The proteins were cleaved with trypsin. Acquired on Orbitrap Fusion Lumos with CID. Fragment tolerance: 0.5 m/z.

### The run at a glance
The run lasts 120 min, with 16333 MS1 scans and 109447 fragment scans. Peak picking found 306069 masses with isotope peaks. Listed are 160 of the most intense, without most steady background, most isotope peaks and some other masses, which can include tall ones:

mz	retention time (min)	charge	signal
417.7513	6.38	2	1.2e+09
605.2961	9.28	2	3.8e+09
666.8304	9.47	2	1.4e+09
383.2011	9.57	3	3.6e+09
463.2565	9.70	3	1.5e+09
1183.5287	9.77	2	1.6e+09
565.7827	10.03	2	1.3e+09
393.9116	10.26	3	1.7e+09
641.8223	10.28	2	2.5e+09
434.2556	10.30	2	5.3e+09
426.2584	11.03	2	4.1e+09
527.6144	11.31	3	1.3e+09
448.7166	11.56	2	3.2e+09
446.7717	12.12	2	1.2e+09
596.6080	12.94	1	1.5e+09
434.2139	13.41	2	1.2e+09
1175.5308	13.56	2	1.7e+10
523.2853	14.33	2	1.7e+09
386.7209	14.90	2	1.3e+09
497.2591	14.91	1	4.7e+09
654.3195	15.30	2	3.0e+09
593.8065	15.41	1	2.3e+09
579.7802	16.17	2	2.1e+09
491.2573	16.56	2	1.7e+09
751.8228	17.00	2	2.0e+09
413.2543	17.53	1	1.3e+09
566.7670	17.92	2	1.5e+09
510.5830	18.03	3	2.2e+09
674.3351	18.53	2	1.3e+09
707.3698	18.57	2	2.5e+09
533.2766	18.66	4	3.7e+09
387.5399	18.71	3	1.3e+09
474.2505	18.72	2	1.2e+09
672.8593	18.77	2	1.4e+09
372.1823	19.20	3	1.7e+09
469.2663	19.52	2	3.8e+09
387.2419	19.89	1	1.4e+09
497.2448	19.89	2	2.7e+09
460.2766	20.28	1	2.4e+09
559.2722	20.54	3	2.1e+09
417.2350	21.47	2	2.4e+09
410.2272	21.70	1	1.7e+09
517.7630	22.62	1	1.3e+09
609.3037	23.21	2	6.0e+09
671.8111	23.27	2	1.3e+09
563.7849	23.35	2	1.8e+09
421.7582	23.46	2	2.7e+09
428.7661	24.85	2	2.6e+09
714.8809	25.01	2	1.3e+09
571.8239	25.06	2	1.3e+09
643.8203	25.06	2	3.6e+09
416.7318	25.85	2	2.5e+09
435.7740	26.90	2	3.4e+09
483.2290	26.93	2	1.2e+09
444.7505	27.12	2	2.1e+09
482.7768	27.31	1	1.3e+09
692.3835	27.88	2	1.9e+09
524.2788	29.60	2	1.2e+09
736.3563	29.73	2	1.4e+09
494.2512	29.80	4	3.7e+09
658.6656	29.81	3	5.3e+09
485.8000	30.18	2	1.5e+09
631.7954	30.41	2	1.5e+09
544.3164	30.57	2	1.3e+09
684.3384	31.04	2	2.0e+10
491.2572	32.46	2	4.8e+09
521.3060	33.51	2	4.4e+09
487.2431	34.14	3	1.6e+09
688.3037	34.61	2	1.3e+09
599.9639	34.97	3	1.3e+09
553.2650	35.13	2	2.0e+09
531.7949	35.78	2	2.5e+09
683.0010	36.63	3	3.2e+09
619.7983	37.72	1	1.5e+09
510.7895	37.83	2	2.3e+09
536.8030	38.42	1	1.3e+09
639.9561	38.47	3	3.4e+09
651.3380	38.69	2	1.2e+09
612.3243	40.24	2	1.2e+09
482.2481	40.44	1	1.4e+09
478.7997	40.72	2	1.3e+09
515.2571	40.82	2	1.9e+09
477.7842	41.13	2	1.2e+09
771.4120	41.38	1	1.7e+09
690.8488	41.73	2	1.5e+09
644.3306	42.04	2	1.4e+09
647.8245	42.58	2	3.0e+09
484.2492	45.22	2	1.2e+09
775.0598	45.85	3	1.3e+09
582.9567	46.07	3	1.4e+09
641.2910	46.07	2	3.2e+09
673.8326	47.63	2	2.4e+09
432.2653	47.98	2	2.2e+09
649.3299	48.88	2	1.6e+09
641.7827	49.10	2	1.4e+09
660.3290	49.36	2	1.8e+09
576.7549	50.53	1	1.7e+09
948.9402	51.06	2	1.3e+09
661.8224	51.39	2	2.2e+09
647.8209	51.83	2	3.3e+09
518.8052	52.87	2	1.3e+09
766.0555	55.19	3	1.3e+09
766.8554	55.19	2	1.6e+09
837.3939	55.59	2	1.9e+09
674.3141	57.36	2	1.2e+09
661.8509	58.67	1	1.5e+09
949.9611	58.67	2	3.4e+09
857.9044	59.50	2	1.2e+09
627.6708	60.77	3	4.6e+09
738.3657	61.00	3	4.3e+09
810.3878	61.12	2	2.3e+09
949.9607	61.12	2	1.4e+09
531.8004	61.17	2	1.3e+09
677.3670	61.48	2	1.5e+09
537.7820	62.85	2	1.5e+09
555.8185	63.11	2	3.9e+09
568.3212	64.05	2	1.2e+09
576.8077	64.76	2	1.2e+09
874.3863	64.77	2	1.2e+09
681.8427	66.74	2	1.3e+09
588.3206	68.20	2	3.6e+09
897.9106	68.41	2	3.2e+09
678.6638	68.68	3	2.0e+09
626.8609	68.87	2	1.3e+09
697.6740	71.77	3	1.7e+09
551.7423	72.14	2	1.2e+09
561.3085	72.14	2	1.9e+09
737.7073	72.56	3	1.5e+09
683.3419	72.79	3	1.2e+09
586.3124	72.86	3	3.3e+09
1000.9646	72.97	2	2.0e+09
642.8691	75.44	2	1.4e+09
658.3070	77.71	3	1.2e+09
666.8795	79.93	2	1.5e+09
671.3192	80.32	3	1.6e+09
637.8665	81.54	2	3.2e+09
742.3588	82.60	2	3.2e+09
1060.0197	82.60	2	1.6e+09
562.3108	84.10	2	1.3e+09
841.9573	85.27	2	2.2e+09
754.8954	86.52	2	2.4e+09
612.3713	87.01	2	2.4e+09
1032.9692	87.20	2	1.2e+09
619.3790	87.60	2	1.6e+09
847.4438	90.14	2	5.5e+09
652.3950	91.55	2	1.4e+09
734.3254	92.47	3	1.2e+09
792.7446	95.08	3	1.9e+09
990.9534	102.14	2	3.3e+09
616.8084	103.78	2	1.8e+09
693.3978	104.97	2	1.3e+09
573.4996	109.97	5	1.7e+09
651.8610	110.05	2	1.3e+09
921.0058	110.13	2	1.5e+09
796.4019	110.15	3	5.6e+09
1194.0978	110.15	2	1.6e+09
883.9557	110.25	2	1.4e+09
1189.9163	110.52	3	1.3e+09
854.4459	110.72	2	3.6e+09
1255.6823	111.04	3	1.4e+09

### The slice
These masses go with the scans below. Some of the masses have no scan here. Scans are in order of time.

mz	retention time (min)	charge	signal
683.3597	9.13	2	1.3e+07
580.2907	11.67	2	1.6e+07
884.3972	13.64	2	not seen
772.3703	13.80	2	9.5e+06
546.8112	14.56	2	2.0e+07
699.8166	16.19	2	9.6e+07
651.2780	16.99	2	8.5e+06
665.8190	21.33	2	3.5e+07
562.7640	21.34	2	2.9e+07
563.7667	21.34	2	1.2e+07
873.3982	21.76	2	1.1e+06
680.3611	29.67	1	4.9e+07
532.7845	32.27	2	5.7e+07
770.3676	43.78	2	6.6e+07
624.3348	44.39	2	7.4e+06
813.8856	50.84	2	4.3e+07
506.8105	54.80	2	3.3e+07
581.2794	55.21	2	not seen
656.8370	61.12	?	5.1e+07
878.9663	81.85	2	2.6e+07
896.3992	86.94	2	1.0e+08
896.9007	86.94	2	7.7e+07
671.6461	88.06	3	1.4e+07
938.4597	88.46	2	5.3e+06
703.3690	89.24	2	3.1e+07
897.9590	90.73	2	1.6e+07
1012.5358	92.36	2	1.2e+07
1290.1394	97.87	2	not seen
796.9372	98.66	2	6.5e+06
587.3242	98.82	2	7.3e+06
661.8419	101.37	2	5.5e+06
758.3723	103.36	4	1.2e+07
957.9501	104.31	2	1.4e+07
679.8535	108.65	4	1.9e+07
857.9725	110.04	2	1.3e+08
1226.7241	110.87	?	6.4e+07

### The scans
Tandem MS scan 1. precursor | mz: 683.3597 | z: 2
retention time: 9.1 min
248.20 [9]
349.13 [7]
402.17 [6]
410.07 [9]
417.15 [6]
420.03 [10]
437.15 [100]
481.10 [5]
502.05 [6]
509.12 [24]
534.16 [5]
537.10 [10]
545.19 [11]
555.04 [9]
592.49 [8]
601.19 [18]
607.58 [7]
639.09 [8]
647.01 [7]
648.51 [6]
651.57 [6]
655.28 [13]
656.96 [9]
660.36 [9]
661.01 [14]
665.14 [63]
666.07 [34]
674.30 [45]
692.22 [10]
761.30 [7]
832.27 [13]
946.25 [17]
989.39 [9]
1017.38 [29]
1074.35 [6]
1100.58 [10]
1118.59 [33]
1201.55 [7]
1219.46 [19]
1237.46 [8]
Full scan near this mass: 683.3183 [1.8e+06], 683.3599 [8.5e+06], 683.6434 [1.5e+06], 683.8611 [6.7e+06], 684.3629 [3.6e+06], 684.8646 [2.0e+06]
Ion assignments: 248.20 y2+ +TK; 349.13 y3+ +T; 420.03 y4+ +A; 534.16 y5+ +N; 692.22 y7+ +SA; 417.15 b3+ +RFI; 545.19 b4+ +Q; 761.30 b6+ +ES; 832.27 b7+ +A; 946.25 b8+ +N; 1017.38 b9+ +A; 509.12 b9++; 1118.59 b10+ +T; 1219.46 b11+ +T; 1201.55 b11-H2O+; 989.39 a9+
Proposed sequence: RFIQESANATTK
P(correct): 0.99

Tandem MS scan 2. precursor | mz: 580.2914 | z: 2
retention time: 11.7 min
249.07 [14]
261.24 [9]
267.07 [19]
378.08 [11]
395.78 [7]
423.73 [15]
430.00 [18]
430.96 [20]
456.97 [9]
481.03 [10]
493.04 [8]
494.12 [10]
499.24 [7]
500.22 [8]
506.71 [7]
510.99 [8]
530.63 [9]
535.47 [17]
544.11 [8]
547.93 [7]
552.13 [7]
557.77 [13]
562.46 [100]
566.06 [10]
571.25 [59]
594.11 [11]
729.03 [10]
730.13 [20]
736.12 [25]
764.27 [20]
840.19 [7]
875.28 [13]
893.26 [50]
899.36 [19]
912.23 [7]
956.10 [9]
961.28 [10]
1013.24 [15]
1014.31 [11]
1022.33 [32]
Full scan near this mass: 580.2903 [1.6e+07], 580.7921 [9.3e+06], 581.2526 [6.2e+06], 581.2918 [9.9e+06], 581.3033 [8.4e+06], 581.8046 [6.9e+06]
Ion assignments: no ion series assigned
Proposed sequence: unidentified

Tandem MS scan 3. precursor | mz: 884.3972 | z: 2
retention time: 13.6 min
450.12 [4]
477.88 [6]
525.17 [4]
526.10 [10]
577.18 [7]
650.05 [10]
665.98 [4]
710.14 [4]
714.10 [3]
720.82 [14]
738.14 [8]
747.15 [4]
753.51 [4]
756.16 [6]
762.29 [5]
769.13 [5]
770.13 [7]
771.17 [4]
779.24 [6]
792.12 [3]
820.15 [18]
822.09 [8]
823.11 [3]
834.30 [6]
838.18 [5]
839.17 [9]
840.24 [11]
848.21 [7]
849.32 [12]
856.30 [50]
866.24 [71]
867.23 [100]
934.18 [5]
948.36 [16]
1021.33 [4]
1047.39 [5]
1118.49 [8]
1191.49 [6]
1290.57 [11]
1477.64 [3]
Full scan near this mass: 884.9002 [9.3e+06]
Ion assignments: 577.18 y6+; 747.15 y8+ +GL; 834.30 y9+ +S; 948.36 y10+ +N; 1047.39 y11+ +V; 1118.49 y12+ +A; 1290.57 y14+ +GD; 477.88 b5+; 650.05 b7+ +GD; 720.82 b8+ +A; 820.15 b9+ +V; 934.18 b10+ +N; 1021.33 b11+ +S; 1191.49 b13+ +GL; 1477.64 b16+ +SQA; 450.12 a5+; 792.12 a9+
Proposed sequence: EN(-17.03)GGHGDAVNSGLSQASGK
P(correct): 0.70
Other contenders: none of these, 0.30

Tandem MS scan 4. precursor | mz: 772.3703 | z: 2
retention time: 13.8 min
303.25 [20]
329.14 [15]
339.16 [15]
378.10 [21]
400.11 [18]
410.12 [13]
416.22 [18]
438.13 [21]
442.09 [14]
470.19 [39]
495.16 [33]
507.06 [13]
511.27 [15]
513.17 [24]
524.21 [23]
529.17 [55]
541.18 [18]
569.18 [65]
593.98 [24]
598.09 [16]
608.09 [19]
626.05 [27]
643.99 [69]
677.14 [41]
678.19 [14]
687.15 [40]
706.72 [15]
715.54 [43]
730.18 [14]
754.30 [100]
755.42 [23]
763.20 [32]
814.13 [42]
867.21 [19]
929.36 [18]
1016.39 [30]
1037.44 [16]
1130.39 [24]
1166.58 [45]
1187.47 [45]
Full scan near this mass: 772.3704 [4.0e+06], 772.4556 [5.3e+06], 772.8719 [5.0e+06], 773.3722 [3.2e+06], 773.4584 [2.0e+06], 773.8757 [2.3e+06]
Ion assignments: 378.10 y4+; 507.06 y5+ +E; 677.14 y7+ +GL; 814.13 y8+ +H; 929.36 y9+ +D; 1016.39 y10+ +S; 1130.39 y11+ +N; 1187.47 y12+ +G; 643.99 y13++ +V; 687.15 y14++ +S; 715.54 y15++ +G; 730.18 b8+; 867.21 b9+ +H; 1037.44 b11+ +GL; 1166.58 b12+ +E; 339.16 b4-H2O+; 511.27 b6-NH3+; 598.09 b7-NH3+; 329.14 a4+; 763.20 parent-H2O++; 678.19 y7+ isotope
Proposed sequence: IGSVGNSDHGLESSGK
P(correct): 0.99

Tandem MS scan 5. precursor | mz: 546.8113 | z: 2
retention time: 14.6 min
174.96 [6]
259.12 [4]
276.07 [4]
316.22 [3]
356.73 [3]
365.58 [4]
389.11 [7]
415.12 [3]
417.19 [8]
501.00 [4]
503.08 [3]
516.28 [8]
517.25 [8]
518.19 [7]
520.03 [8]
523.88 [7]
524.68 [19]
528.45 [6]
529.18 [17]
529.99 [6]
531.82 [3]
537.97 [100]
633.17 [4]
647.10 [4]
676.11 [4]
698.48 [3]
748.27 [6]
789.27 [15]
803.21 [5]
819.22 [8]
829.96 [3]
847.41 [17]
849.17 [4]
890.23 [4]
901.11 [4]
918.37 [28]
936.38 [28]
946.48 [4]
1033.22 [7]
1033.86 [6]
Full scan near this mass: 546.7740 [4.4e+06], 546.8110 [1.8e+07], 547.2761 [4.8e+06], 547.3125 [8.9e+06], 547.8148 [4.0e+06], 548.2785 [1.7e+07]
Ion assignments: 174.96 y1+ +R; 789.27 y7+; 936.38 y8+ +F; 417.19 b3+ +RFL; 647.10 b5+ +ET; 748.27 b6+ +T; 847.41 b7+ +V; 918.37 b8+ +A; 276.07 a2+; 389.11 a3+; 529.18 b4-NH3+ or y5-H2O+; 537.97 parent-H2O++
Proposed sequence: RFLETTVAR
P(correct): 0.95

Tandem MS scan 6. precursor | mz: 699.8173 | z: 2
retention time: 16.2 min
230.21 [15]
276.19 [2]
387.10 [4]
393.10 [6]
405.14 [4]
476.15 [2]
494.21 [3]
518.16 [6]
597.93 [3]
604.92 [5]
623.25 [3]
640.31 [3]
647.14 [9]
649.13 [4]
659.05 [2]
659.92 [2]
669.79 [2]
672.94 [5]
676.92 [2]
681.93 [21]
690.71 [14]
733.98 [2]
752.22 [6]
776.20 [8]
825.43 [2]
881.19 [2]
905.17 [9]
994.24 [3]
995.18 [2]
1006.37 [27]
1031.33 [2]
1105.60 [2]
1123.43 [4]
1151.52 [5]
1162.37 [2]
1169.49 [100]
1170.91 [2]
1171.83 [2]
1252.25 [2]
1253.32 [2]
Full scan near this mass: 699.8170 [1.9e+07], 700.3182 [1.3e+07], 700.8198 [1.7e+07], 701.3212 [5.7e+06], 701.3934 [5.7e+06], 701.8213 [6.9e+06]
Ion assignments: 276.19 y2+ +EK; 405.14 y3+ +E; 518.16 y4+ +L; 647.14 y5+ +E; 776.20 y6+ +E; 905.17 y7+ +E; 1006.37 y8+ +T; 1169.49 y9+ +Y; 649.13 y10++ +Q; 230.21 b2+ +TQ; 393.10 b3+ +Y; 494.21 b4+ +T; 623.25 b5+ +E; 752.22 b6+ +E; 881.19 b7+ +E; 994.24 b8+ +L; 1123.43 b9+ +E; 1252.25 b10+ +E; 387.10 y3-H2O+; 1151.52 y9-H2O+; 640.31 y10-H2O++; 476.15 b4-H2O+; 690.71 parent-H2O++; 995.18 b8+ isotope; 1253.32 b10+ isotope
Proposed sequence: TQYTEEELEEK
P(correct): 0.99

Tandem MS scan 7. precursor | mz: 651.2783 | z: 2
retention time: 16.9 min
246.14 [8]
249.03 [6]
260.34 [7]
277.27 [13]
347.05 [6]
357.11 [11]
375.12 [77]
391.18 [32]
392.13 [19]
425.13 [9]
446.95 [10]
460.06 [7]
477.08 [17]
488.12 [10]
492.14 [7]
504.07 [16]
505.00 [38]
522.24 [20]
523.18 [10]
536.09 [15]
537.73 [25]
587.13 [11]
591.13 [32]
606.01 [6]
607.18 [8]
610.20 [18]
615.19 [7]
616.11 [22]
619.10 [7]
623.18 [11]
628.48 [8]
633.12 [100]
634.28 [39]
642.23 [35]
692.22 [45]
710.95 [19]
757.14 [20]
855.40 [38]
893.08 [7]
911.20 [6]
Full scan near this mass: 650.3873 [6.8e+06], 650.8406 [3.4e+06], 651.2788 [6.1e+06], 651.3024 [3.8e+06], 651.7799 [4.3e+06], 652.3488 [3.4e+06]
Ion assignments: 391.18 y3+ +SER; 504.07 y4+ +L; 591.13 y5+ +S; 692.22 y6+ +T; 855.40 y7+ +Y; 446.95 b4+; 610.20 b5+ +Y; 710.95 b6+ +T; 911.20 b8+ +SL; 893.08 b8-H2O+; 642.23 parent-H2O++
Proposed sequence: SDDEYTSLSER
P(correct): 0.99

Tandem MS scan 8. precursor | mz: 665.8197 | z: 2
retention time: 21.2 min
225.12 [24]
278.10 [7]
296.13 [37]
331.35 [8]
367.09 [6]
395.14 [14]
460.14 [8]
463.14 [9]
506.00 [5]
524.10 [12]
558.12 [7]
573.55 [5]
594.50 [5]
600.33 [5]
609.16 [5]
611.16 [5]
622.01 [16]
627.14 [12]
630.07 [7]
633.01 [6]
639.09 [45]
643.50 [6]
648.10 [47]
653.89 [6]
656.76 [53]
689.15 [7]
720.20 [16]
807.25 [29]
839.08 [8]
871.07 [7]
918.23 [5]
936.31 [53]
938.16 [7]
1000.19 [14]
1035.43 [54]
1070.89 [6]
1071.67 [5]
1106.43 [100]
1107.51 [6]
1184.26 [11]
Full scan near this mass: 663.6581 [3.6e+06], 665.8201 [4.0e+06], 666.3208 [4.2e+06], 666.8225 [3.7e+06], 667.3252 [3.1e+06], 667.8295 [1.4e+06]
Ion assignments: 331.35 y3+ +ALK; 460.14 y4+ +E; 720.20 y6+ +ME; 807.25 y7+ +S; 936.31 y8+ +E; 1035.43 y9+ +V; 1106.43 y10+ +A; 622.01 y11++ +H; 225.12 b2+ +SH; 296.13 b3+ +A; 395.14 b4+ +V; 524.10 b5+ +E; 611.16 b6+ +S; 871.07 b8+ +ME; 1000.19 b9+ +E; 1184.26 b11+ +AL; 918.23 y8-H2O+; 278.10 b3-H2O+; 506.00 b5-H2O+; 367.09 a4+; 656.76 parent-H2O++; 1107.51 y10+ isotope
Proposed sequence: SHAVESMEEALK
P(correct): 0.99

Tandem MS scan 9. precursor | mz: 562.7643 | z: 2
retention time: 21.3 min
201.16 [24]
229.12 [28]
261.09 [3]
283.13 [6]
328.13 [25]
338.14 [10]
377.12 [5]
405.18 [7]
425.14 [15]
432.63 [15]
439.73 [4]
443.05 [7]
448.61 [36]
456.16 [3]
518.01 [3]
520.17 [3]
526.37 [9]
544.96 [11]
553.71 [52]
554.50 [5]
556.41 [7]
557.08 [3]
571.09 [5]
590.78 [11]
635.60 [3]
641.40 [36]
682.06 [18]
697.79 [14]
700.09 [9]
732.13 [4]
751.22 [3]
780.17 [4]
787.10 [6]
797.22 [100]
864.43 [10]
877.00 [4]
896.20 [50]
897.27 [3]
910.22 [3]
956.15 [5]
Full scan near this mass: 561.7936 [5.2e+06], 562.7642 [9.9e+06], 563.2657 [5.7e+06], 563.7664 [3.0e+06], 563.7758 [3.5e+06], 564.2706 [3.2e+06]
Ion assignments: 338.14 y2+ +YR; 425.14 y3+ +S; 682.06 y5+ +QE; 797.22 y6+ +D; 896.20 y7+ +V; 448.61 y7++; 229.12 b2+ +DL; 328.13 b3+ +V; 443.05 b4+ +D; 571.09 b5+ +Q; 700.09 b6+ +E; 787.10 b7+ +S; 780.17 y6-NH3+; 201.16 a2+; 553.71 parent-H2O++; 897.27 y7+ isotope
Proposed sequence: DLVDQESYR
P(correct): 0.99

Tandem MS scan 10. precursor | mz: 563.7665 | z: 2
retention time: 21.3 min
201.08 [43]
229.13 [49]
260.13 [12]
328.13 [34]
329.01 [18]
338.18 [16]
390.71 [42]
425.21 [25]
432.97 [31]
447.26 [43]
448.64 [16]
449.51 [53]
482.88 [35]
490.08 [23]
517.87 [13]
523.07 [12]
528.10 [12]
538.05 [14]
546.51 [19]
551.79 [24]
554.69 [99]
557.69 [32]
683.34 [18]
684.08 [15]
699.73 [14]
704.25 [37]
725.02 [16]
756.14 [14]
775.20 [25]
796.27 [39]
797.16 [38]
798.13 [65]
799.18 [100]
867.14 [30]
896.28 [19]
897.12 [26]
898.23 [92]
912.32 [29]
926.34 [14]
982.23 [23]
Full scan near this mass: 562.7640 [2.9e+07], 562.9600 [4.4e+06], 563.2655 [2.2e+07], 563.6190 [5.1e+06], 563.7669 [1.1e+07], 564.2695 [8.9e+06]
Ion assignments: 338.18 y2+ +YR; 425.21 y3+ +S; 896.28 y7+; 448.64 y7++; 229.13 b2+ +DL; 328.13 b3+ +V; 683.34 b6-NH3+; 201.08 a2+
Proposed sequence: DLVDQESYR with an M+2 precursor
P(correct): 0.98

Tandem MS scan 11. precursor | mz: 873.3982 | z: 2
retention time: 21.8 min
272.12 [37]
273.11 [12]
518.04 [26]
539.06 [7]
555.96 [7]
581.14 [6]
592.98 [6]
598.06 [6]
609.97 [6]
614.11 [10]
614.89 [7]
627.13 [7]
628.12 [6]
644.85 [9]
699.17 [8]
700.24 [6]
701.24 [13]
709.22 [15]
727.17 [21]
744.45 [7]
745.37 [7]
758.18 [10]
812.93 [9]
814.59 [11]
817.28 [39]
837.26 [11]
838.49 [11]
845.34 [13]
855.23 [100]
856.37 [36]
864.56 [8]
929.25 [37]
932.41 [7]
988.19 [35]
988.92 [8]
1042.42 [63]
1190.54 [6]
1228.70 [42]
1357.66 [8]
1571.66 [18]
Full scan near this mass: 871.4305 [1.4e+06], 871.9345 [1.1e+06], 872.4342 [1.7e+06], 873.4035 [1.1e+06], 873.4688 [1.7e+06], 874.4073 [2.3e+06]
Ion assignments: 518.04 y4+; 817.28 y7+ +LAD; 932.41 y8+ +D; 1190.54 y10+ +EE; 814.59 b7+; 929.25 b8+ +D; 1042.42 b9+ +L; 1228.70 b11+ +AD; 1357.66 b12+ +E; 1571.66 b14+ +VD; 272.12 y2-H2O+; 539.06 b5-NH3+; 864.56 parent-H2O++
Proposed sequence: RAQAEEEDLADEVDR
P(correct): 0.99

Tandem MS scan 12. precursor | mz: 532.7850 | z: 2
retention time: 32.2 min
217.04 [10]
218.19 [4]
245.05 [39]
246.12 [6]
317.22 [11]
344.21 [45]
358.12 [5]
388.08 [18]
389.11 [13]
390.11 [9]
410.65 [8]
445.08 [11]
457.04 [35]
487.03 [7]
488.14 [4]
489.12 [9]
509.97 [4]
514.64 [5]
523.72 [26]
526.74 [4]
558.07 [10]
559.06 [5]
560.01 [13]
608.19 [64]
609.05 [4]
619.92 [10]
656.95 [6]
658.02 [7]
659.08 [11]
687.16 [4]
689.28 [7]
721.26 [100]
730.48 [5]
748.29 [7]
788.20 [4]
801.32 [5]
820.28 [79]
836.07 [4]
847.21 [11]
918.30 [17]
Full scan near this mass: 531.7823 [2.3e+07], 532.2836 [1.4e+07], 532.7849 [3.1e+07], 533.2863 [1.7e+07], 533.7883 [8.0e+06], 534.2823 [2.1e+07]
Ion assignments: 317.22 y3+ +VAK; 445.08 y4+ +Q; 608.19 y5+ +Y; 721.26 y6+ +L; 820.28 y7+ +V; 410.65 y7++; 245.05 b2+ +DE; 344.21 b3+ +V; 457.04 b4+ +L; 619.92 b5+ +Y; 748.29 b6+ +Q; 847.21 b7+ +V; 918.30 b8+ +A; 217.04 a2+; 523.72 parent-H2O++; 609.05 y5+ isotope
Proposed sequence: DEVLYQVAK
P(correct): 0.99

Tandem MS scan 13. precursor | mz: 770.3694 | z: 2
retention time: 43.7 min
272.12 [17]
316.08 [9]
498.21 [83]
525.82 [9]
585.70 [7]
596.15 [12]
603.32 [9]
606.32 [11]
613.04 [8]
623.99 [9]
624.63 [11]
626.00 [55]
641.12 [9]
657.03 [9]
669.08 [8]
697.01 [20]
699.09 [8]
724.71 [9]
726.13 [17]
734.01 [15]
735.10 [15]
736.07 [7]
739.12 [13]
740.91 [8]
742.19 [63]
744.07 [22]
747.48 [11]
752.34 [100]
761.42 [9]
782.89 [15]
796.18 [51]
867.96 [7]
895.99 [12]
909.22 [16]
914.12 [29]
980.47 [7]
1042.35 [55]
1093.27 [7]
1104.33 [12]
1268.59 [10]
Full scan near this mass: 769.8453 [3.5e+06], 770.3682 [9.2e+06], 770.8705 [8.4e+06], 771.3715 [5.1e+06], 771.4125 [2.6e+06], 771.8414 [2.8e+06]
Ion assignments: 272.12 y2+ +PR; 498.21 y4+ +PE; 626.00 y5+ +Q; 739.12 y6+ +L; 796.18 y7+ +G; 909.22 y8+ +L; 980.47 y9+ +A; 316.08 b3+ +EDA; 744.07 b7+; 914.12 b9+ +GL; 1042.35 b10+ +Q; 1268.59 b12+ +PE; 613.04 b6-H2O+; 726.13 b7-H2O+; 761.42 parent-H2O++
Proposed sequence: EDADEALGLQPEPR
P(correct): 0.99

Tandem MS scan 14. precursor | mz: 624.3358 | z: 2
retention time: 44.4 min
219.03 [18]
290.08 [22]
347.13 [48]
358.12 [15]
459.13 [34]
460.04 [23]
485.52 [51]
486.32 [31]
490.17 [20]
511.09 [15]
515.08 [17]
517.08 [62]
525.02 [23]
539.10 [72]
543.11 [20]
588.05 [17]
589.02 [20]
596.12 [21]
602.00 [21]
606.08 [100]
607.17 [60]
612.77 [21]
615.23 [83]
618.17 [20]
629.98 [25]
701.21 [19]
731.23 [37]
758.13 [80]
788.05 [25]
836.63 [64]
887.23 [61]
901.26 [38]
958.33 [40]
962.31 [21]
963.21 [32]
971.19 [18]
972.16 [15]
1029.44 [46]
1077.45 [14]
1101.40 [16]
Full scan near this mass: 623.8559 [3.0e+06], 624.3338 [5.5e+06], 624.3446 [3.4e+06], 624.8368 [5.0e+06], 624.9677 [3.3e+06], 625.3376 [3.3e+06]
Ion assignments: 347.13 y3+ +AEK; 517.08 y5+ +GI; 629.98 y6+ +I; 701.21 y7+ +A; 758.13 y8+ +G; 887.23 y9+ +E; 958.33 y10+ +A; 1029.44 y11+ +A; 515.08 y11++; 219.03 b2+ +FA; 290.08 b3+ +A; 490.17 b5+ +AE; 618.17 b7+ +GA; 731.23 b8+ +I; 788.05 b9+ +G; 901.26 b10+ +I; 1101.40 b12+ +AE; 615.23 parent-H2O++
Proposed sequence: FAAAEGAIGIAEK
P(correct): 0.99

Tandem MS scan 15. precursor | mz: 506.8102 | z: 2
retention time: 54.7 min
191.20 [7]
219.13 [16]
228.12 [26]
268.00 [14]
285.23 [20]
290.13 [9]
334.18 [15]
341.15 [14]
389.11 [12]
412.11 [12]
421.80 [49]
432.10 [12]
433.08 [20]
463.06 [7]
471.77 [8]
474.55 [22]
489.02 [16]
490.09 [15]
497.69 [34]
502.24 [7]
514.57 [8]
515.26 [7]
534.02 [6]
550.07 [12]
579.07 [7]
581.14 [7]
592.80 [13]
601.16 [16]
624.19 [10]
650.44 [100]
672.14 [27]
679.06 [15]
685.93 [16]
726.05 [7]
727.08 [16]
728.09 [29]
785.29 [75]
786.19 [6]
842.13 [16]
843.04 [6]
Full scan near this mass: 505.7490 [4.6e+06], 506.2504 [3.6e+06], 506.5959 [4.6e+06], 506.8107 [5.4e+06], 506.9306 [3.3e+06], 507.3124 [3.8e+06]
Ion assignments: 290.13 y2+ +DR; 389.11 y3+ +V; 502.24 y4+ +L; 601.16 y5+ +V; 672.14 y6+ +A; 785.29 y7+ +L; 228.12 b2+ +VQ; 341.15 b3+ +L; 412.11 b4+ +A; 624.19 b6+ +VL; 497.69 parent-H2O++; 786.19 y7+ isotope
Proposed sequence: VQLAVLVDR
P(correct): 0.99

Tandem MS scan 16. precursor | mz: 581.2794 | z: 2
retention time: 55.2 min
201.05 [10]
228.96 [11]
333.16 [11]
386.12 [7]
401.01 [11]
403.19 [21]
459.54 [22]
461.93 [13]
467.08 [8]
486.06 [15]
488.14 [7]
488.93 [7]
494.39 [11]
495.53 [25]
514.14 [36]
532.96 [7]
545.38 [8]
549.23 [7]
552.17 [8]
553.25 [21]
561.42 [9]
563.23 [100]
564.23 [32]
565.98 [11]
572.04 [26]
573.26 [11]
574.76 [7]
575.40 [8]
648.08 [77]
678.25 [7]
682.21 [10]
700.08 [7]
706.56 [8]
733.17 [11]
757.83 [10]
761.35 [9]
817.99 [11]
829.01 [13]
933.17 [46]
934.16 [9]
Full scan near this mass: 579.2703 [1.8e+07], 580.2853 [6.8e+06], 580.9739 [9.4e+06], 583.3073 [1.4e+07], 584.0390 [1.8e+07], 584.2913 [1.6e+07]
Ion assignments: 333.16 y3+ +GTR; 461.93 y4+ +E; 648.08 y5+ +W; 761.35 y6+ +I; 817.99 y7+ +G; 933.17 y8+ +D; 467.08 y8++; 228.96 b2+ +DI; 401.01 b4+ +DG; 514.14 b5+ +I; 700.08 b6+ +W; 829.01 b7+ +E; 682.21 b6-H2O+; 201.05 a2+; 486.06 a5+; 572.04 parent-H2O++; 934.16 y8+ isotope
Proposed sequence: DIDGIWEGTR
P(correct): 0.99

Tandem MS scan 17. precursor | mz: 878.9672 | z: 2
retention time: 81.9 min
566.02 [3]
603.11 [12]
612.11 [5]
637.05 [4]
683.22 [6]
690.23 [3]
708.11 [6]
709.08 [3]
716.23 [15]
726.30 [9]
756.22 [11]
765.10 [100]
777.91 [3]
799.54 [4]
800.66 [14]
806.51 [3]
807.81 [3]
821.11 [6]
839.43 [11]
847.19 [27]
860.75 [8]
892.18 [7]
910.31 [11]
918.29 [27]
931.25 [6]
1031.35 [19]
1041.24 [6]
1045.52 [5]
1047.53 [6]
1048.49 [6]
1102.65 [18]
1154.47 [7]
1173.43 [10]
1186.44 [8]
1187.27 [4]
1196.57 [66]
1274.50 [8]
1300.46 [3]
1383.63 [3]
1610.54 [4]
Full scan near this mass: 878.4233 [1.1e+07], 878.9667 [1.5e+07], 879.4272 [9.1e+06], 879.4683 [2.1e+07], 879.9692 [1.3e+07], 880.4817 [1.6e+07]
Ion assignments: 603.11 y5+; 716.23 y6+ +L; 847.19 y7+ +M; 918.29 y8+ +A; 1031.35 y9+ +L; 1173.43 y11+ +AA; 1274.50 y12+ +T; 765.10 y15++ +PGT; 800.66 y16++ +A; 726.30 b9+; 839.43 b10+ +L; 910.31 b11+ +A; 1041.24 b12+ +M; 1154.47 b13+ +L; 1383.63 b15+ +ND; 1610.54 b17+ +QV; 756.22 y15-H2O++; 566.02 b7-H2O+; 637.05 b8-H2O+; 708.11 b9-H2O+; 892.18 b11-H2O+; 709.08 b9-H2O+ isotope
Proposed sequence: VGAPGTTAALAMLNDQVK
P(correct): 0.99

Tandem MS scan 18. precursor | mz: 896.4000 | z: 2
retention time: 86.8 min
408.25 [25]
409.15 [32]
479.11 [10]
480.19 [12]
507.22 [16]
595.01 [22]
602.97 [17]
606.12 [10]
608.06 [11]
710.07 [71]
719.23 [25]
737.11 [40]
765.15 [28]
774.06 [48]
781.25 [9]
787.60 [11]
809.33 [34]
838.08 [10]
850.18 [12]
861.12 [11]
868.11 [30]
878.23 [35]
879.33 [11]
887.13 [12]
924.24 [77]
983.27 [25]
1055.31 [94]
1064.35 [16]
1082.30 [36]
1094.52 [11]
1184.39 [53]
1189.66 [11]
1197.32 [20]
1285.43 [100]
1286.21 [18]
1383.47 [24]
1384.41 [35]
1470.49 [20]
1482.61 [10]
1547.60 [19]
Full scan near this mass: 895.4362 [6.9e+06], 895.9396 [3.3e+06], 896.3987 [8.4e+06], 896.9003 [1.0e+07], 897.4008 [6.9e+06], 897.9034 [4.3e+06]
Ion assignments: 409.15 y3+ +SFR; 480.19 y4+ +A; 595.01 y5+ +D; 710.07 y6+ +D; 809.33 y7+ +V; 924.24 y8+ +D; 1055.31 y9+ +M; 1184.39 y10+ +E; 1285.43 y11+ +T; 1384.41 y12+ +V; 1547.60 y13+ +Y; 774.06 y13++; 408.25 b3+ +MIY; 507.22 b4+ +V; 608.06 b5+ +T; 737.11 b6+ +E; 868.11 b7+ +M; 983.27 b8+ +D; 1082.30 b9+ +V; 1197.32 b10+ +D; 1383.47 b12+ +DA; 1470.49 b13+ +S; 719.23 b6-H2O+; 850.18 b7-H2O+; 1064.35 b9-H2O+; 479.11 a4+; 887.13 parent-H2O++
Proposed sequence: MIYVTEMDVDDASFR
P(correct): 0.99

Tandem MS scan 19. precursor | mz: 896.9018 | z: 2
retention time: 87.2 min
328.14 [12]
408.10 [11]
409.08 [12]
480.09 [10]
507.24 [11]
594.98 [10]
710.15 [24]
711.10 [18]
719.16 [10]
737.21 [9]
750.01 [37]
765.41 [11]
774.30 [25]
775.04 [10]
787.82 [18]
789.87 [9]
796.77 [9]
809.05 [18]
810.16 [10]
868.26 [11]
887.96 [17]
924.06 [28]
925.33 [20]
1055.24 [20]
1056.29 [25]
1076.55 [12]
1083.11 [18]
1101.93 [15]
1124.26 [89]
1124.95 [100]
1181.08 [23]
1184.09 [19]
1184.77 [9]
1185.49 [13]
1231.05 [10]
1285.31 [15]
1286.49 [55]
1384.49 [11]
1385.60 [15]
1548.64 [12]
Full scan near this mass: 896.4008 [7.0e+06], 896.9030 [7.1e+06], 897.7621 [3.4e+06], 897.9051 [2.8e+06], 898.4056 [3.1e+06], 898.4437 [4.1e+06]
Ion assignments: 409.08 y3+ +SFR; 480.09 y4+ +A; 594.98 y5+ +D; 710.15 y6+ +D; 809.05 y7+ +V; 924.06 y8+ +D; 1055.24 y9+ +M; 1184.09 y10+ +E; 1285.31 y11+ +T; 1384.49 y12+ +V; 774.30 y13++ +Y; 408.10 b3+ +MIY; 507.24 b4+ +V; 737.21 b6+ +TE; 868.26 b7+ +M; 719.16 b6-H2O+; 810.16 y7+ isotope
Proposed sequence: MIYVTEMDVDDASFR with an M+1 precursor
P(correct): 0.99

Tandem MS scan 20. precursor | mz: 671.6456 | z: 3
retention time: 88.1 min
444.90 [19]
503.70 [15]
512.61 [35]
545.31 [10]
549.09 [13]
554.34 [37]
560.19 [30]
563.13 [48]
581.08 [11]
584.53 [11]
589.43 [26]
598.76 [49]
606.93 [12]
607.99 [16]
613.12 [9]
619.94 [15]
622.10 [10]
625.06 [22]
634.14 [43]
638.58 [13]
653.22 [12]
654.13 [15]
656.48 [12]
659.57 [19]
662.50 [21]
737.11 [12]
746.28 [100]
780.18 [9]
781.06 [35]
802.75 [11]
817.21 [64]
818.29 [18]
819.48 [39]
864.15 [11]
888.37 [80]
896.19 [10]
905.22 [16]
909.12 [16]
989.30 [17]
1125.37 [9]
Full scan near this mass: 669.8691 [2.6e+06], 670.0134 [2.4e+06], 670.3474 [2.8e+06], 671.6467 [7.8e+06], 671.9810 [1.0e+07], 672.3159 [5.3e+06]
Ion assignments: 560.19 y5+; 746.28 y6+ +W; 817.21 y7+ +A; 888.37 y8+ +A; 989.30 y9+ +T; 638.58 y12++ +GDN(+0.98); 737.11 b6+; 909.12 b8+ +GD; 512.61 b9++ +N(+0.98); 1125.37 b10+ +T; 563.13 b10++; 598.76 b11++ +A; 634.14 b12++ +A; 503.70 b9-H2O++; 554.34 b10-H2O++; 625.06 b12-H2O++; 896.19 b16-H2O++; 444.90 y4+ or y8++; 818.29 y7+ isotope
Proposed sequence: WGGHWLGDN(+0.98)TAAWDQLGK
P(correct): 0.90

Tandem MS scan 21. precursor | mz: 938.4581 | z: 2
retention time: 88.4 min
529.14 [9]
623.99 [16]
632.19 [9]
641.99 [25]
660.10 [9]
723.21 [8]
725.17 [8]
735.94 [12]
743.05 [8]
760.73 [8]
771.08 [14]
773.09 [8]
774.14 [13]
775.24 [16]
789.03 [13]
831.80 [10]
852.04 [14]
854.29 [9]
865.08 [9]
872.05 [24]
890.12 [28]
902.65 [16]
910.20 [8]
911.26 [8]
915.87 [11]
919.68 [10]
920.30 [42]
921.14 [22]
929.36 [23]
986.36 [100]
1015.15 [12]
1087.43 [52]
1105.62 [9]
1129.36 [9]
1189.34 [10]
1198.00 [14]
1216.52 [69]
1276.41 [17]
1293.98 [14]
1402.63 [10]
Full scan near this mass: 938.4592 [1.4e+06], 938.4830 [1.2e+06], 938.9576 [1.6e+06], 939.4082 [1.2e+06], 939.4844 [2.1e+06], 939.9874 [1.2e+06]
Ion assignments: 529.14 y4+; 774.14 y7+ +STG; 986.36 y9+ +PD; 1087.43 y10+ +T; 1216.52 y11+ +E; 1402.63 y13+ +SV; 775.24 y14++ +F; 660.10 b5+; 789.03 b6+ +E; 890.12 b7+ +T; 1189.34 b10+ +PDS; 641.99 b5-H2O+; 771.08 b6-H2O+; 632.19 a5+; 929.36 parent-H2O++
Proposed sequence: YYFSVETPDSTGQLLR
P(correct): 0.99

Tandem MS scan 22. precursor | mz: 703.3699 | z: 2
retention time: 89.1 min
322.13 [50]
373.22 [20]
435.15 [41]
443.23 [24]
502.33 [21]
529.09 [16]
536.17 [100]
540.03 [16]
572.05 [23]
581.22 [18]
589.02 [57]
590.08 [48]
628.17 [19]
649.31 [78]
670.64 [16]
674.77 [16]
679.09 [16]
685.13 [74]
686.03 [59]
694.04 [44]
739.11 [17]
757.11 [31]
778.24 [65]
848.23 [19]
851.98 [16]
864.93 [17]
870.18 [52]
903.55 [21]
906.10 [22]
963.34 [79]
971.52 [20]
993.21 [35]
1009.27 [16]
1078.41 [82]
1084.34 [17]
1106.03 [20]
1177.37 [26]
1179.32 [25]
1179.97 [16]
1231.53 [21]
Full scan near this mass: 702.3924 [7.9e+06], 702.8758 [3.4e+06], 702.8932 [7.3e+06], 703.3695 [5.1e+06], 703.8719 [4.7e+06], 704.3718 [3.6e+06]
Ion assignments: 322.13 y2+ +FR; 435.15 y3+ +L; 536.17 y4+ +T; 649.31 y5+ +I; 778.24 y6+ +E; 963.34 y8+ +GQ; 1078.41 y9+ +D; 540.03 y9++; 1177.37 y10+ +V; 589.02 y10++; 443.23 b4+; 628.17 b6+ +GQ; 757.11 b7+ +E; 870.18 b8+ +I; 971.52 b9+ +T; 1084.34 b10+ +L; 1231.53 b11+ +F; 739.11 b7-H2O+; 694.04 parent-H2O++
Proposed sequence: LDVDGQEITLFR
P(correct): 0.99

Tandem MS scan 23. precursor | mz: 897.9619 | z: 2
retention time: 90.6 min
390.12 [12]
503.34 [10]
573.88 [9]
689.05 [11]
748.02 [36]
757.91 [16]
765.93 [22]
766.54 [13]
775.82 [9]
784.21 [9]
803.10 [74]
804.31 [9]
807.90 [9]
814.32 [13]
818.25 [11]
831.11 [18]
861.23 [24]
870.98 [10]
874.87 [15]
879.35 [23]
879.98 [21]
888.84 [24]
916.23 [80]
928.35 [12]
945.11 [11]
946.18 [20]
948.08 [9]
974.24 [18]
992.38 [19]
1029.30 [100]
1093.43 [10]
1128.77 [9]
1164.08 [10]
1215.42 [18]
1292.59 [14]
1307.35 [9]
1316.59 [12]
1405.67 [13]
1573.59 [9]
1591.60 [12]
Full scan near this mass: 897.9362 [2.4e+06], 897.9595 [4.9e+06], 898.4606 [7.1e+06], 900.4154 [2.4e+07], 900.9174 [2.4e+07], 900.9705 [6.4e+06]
Ion assignments: 390.12 y4+; 503.34 y5+ +L; 689.05 y7+ +DA; 803.10 y8+ +N; 916.23 y9+ +L; 1029.30 y10+ +I; 1215.42 y12+ +SV; 1316.59 y13+ +T; 879.35 b8+; 992.38 b9+ +L; 1292.59 b12+ +NDA; 1405.67 b13+ +L; 1591.60 b15+ +DA; 757.91 y15-H2O++; 748.02 b7-H2O+; 861.23 b8-H2O+; 974.24 b9-H2O+; 1573.59 b15-H2O+; 888.84 parent-H2O++
Proposed sequence: YVTDTSVILNDALDAGK
P(correct): 0.99

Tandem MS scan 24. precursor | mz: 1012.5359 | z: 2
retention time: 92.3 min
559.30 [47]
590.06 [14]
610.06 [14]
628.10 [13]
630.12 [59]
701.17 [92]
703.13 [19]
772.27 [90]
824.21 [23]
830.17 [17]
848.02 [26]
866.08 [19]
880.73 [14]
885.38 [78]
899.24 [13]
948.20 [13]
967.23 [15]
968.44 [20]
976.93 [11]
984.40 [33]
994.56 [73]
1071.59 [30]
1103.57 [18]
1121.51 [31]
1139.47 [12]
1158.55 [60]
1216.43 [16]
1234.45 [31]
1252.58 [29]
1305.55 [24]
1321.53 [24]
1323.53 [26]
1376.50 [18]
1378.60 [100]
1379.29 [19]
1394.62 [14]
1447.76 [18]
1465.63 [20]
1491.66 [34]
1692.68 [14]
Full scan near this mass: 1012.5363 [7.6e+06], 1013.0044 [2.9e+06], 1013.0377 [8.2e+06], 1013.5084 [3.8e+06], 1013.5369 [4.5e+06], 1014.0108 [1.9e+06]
Ion assignments: 559.30 y5+; 630.12 y6+ +A; 701.17 y7+ +A; 772.27 y8+ +A; 885.38 y9+ +L; 984.40 y10+ +V; 1071.59 y11+ +S; 1158.55 y12+ +S; 1321.53 y13+ +Y; 1378.60 y14+ +G; 1491.66 y15+ +I; 703.13 b8+; 1139.47 b12+; 1252.58 b13+ +L; 1323.53 b14+ +A; 1394.62 b15+ +A; 1465.63 b16+ +A; 1692.68 b18+ +NL; 628.10 b7-H2O+; 1234.45 b13-H2O+; 1305.55 b14-H2O+; 1376.50 b15-H2O+
Proposed sequence: SSVSTAIGYSSVLAAANLNAK
P(correct): 0.99

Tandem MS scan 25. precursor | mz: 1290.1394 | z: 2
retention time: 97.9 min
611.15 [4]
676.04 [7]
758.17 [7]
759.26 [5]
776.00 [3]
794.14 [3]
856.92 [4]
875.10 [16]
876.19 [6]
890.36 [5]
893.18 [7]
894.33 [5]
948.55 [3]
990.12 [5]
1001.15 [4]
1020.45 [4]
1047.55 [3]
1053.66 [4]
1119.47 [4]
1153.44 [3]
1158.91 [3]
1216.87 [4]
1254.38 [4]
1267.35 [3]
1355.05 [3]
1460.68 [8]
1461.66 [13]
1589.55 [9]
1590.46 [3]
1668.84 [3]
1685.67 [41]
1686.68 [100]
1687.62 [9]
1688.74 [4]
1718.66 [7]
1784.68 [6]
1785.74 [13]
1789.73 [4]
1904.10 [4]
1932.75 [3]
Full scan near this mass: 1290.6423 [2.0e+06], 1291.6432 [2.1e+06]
Ion assignments: 1685.67 y17+; 1784.68 y18+ +V; 794.14 b7+; 893.18 b8+ +V; 990.12 b9+ +P; 776.00 b7-H2O+; 875.10 b8-H2O+; 1460.68 y15+ or b14+; 876.19 b8-H2O+ isotope; 894.33 b8+ isotope
Proposed sequence: SLTDETFVPQPSASVAEGSVMAQVK with an M+1 precursor
P(correct): 0.45
Other contenders: SLTDETFVPQPSASVAEGSVMAQ(+0.98)VK, 0.40; none of these, 0.15
The 1 Da shift has two readings: isotope or deamidation.

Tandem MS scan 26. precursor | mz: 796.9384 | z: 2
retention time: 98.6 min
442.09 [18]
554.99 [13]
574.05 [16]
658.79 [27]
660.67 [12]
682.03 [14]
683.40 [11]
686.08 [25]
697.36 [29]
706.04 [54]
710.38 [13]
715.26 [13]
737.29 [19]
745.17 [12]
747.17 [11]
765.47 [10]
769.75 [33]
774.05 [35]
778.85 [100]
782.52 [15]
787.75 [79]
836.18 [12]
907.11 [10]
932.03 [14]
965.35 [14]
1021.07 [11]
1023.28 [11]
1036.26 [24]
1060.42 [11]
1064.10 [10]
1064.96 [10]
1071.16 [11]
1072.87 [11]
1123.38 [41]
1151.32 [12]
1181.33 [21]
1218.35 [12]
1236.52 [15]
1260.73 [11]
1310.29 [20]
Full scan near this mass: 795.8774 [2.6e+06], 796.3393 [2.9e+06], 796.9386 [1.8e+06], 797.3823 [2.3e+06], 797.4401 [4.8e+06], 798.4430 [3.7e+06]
Ion assignments: 574.05 y4+; 737.29 y5+ +Y; 836.18 y6+ +V; 965.35 y7+ +E; 1036.26 y8+ +A; 1123.38 y9+ +S; 1236.52 y10+ +I; 747.17 y13++ +GTV; 442.09 a5+; 787.75 parent-H2O++
Proposed sequence: VGTVISAEVYQIWK
P(correct): 0.98

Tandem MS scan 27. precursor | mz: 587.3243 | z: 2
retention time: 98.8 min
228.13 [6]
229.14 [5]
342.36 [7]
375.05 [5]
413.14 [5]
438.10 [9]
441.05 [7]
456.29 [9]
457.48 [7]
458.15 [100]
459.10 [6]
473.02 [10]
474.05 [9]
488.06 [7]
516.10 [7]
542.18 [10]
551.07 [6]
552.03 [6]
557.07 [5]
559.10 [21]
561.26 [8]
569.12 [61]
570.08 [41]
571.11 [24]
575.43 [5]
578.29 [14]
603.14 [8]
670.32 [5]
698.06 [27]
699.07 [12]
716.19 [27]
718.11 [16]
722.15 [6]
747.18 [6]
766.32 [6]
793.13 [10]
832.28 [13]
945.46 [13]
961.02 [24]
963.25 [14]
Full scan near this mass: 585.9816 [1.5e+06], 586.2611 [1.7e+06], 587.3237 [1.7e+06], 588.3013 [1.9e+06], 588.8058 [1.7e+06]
Ion assignments: 458.15 y3+ +PWR; 718.11 y5+ +FI; 832.28 y6+ +N; 945.46 y7+ +L; 473.02 y7++; 456.29 b4+; 603.14 b5+ +F; 716.19 b6+ +I; 441.05 y3-NH3+; 438.10 b4-H2O+; 578.29 parent-H2O++; 459.10 y3+ isotope
Proposed sequence: EVLNFIPWR
P(correct): 0.90

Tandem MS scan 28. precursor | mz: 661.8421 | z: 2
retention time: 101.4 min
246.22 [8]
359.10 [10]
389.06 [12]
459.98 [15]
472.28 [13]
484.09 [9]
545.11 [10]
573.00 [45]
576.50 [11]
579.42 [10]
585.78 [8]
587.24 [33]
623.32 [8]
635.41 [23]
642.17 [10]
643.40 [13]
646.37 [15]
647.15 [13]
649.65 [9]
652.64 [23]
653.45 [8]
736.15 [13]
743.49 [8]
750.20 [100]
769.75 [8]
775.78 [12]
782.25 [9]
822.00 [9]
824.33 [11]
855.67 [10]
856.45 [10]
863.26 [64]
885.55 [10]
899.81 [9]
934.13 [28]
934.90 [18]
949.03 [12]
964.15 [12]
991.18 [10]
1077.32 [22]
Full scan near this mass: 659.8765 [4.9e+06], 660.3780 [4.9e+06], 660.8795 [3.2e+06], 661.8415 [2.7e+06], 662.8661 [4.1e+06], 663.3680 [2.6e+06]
Ion assignments: 359.10 y3+ +LAR; 472.28 y4+ +L; 587.24 y5+ +D; 750.20 y6+ +Y; 863.26 y7+ +I; 934.13 y8+ +A; 389.06 b4+; 459.98 b5+ +A; 573.00 b6+ +I; 736.15 b7+ +Y; 964.15 b9+ +DL; 1077.32 b10+ +L; 652.64 parent-H2O++
Proposed sequence: MGAEAIYDLLAR
P(correct): 0.99

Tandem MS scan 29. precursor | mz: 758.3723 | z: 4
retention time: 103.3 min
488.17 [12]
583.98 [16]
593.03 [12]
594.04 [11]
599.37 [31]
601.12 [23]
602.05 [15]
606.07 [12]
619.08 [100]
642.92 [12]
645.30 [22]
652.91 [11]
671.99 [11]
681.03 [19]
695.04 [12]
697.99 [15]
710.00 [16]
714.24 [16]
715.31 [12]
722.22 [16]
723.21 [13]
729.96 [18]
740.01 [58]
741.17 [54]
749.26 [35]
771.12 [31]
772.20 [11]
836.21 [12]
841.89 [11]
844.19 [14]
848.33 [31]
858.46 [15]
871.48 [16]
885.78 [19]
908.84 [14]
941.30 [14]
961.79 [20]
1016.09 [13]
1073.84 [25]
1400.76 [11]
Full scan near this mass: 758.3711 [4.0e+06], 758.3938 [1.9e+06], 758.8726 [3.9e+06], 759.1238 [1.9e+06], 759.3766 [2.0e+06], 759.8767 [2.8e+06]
Ion assignments: 488.17 y3+ +LC(+125.05)K; 601.12 y4+ +L; 714.24 y5+ +L; 771.12 y6+ +G; 941.30 y8+ +GL; 681.03 b6+; 729.96 b13++; 844.19 b15++ +NN; 606.07 b16+++ +E; 1073.84 b20++; 848.33 b24+++; 885.78 b25+++ +L; 961.79 b26+++ +C(+125.05); 772.20 y6+ isotope
Proposed sequence: LLHTDTHFSTFGTNNEEGSGLGLLLC(+125.05)K with an M+1 precursor
P(correct): 0.90

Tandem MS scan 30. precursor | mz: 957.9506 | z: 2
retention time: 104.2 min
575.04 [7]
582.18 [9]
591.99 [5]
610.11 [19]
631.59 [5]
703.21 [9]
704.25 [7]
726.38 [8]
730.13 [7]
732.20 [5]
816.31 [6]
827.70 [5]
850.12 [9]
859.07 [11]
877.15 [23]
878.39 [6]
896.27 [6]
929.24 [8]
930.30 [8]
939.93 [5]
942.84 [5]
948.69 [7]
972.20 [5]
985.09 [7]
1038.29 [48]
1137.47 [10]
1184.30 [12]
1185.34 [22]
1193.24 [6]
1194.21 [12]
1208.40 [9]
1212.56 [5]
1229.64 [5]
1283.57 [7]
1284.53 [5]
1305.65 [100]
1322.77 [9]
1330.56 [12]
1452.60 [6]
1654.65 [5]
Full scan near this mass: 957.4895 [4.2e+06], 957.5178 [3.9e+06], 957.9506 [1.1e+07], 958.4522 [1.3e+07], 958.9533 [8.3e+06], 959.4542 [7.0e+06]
Ion assignments: 850.12 y6+; 1038.29 y8+ +ST; 1137.47 y9+ +V; 1208.40 y10+ +A; 1305.65 y11+ +P; 1452.60 y12+ +F; 1654.65 y14+ +SD; 827.70 y14++; 610.11 b5+; 877.15 b8+ +PAV; 1194.21 b11+ +STE; 1322.77 b12+ +Q; 575.04 y4-H2O+; 703.21 y5-H2O+; 591.99 b5-H2O+; 582.18 a5+
Proposed sequence: LFSDFPAVSTEQWMEK
P(correct): 0.99

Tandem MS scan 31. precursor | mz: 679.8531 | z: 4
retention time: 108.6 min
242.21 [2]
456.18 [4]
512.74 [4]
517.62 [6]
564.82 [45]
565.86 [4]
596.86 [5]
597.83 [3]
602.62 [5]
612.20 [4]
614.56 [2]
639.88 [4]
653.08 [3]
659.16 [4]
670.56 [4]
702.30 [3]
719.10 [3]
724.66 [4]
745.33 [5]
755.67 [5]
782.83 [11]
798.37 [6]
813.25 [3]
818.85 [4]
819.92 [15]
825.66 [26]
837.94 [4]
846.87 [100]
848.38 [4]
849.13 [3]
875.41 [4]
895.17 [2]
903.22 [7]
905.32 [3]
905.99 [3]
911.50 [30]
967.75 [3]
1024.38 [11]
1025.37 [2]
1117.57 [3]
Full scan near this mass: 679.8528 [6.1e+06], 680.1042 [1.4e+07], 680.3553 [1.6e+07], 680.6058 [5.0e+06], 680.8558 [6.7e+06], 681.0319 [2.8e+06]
Ion assignments: 798.37 y13++; 846.87 y14++ +P; 564.82 y14+++; 1117.57 y19++; 825.66 y21+++ +QL; 612.20 b5+; 911.50 b8+ +GLE; 819.92 y21-H2O+++; 1024.38 b9+ or y17++
Proposed sequence: LQQLEGLEIPFGELDTRPFRDDK
P(correct): 0.90

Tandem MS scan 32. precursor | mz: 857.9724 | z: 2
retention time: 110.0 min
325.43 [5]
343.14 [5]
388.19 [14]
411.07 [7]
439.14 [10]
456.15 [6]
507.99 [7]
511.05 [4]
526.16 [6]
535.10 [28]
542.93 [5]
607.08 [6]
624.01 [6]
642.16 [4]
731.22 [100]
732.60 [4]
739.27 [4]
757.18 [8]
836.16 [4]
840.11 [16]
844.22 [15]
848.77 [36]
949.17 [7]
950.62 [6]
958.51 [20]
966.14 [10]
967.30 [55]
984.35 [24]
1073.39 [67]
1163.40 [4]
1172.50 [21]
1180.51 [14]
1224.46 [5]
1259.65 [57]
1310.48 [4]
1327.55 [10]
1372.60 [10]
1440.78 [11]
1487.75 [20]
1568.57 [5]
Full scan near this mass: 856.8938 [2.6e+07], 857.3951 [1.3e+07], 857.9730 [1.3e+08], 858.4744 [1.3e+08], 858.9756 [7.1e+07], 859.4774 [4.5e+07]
Ion assignments: 388.19 y3+ +LQK; 535.10 y4+ +F; 731.22 y6+ +PV; 844.22 y7+ +L; 958.51 y8+ +N; 1073.39 y9+ +D; 1172.50 y10+ +V; 1259.65 y11+ +S; 1372.60 y12+ +I; 1487.75 y13+ +D; 343.14 b3+ +QVD; 456.15 b4+ +I; 542.93 b5+ +S; 642.16 b6+ +V; 757.18 b7+ +D; 984.35 b9+ +NL; 1180.51 b11+ +PV; 1327.55 b12+ +F; 1440.78 b13+ +L; 439.14 b4-NH3+; 526.16 b5-NH3+; 624.01 b6-H2O+; 739.27 b7-H2O+; 967.30 b9-NH3+; 1163.40 b11-NH3+; 1310.48 b12-NH3+; 848.77 parent-H2O++
Proposed sequence: QVDISVDNLPVFLQK
P(correct): 0.99

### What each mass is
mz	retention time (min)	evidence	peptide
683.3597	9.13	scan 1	RFIQESANATTK
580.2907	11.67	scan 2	not assigned
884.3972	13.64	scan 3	EN(-17.03)GGHGDAVNSGLSQASGK (uncertain)
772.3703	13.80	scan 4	IGSVGNSDHGLESSGK
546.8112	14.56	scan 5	RFLETTVAR
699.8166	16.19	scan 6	TQYTEEELEEK
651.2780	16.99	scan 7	SDDEYTSLSER
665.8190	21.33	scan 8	SHAVESMEEALK
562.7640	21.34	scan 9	DLVDQESYR
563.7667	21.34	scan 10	DLVDQESYR with an M+2 precursor
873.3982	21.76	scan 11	RAQAEEEDLADEVDR
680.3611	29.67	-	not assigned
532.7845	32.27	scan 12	DEVLYQVAK
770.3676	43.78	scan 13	EDADEALGLQPEPR
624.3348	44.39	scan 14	FAAAEGAIGIAEK
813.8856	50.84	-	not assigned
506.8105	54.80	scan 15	VQLAVLVDR
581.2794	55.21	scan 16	DIDGIWEGTR
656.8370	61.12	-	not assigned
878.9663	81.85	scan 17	VGAPGTTAALAMLNDQVK
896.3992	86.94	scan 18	MIYVTEMDVDDASFR
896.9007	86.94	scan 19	MIYVTEMDVDDASFR with an M+1 precursor
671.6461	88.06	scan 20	WGGHWLGDN(+0.98)TAAWDQLGK
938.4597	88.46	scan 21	YYFSVETPDSTGQLLR
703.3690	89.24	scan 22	LDVDGQEITLFR
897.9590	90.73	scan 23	YVTDTSVILNDALDAGK
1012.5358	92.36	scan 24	SSVSTAIGYSSVLAAANLNAK
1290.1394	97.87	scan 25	SLTDETFVPQPSASVAEGSVMAQVK with an M+1 precursor (uncertain)
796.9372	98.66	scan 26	VGTVISAEVYQIWK
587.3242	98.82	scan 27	EVLNFIPWR
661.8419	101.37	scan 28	MGAEAIYDLLAR
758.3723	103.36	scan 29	LLHTDTHFSTFGTNNEEGSGLGLLLC(+125.05)K with an M+1 precursor
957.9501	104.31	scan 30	LFSDFPAVSTEQWMEK
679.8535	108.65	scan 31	LQQLEGLEIPFGELDTRPFRDDK
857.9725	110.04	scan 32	QVDISVDNLPVFLQK
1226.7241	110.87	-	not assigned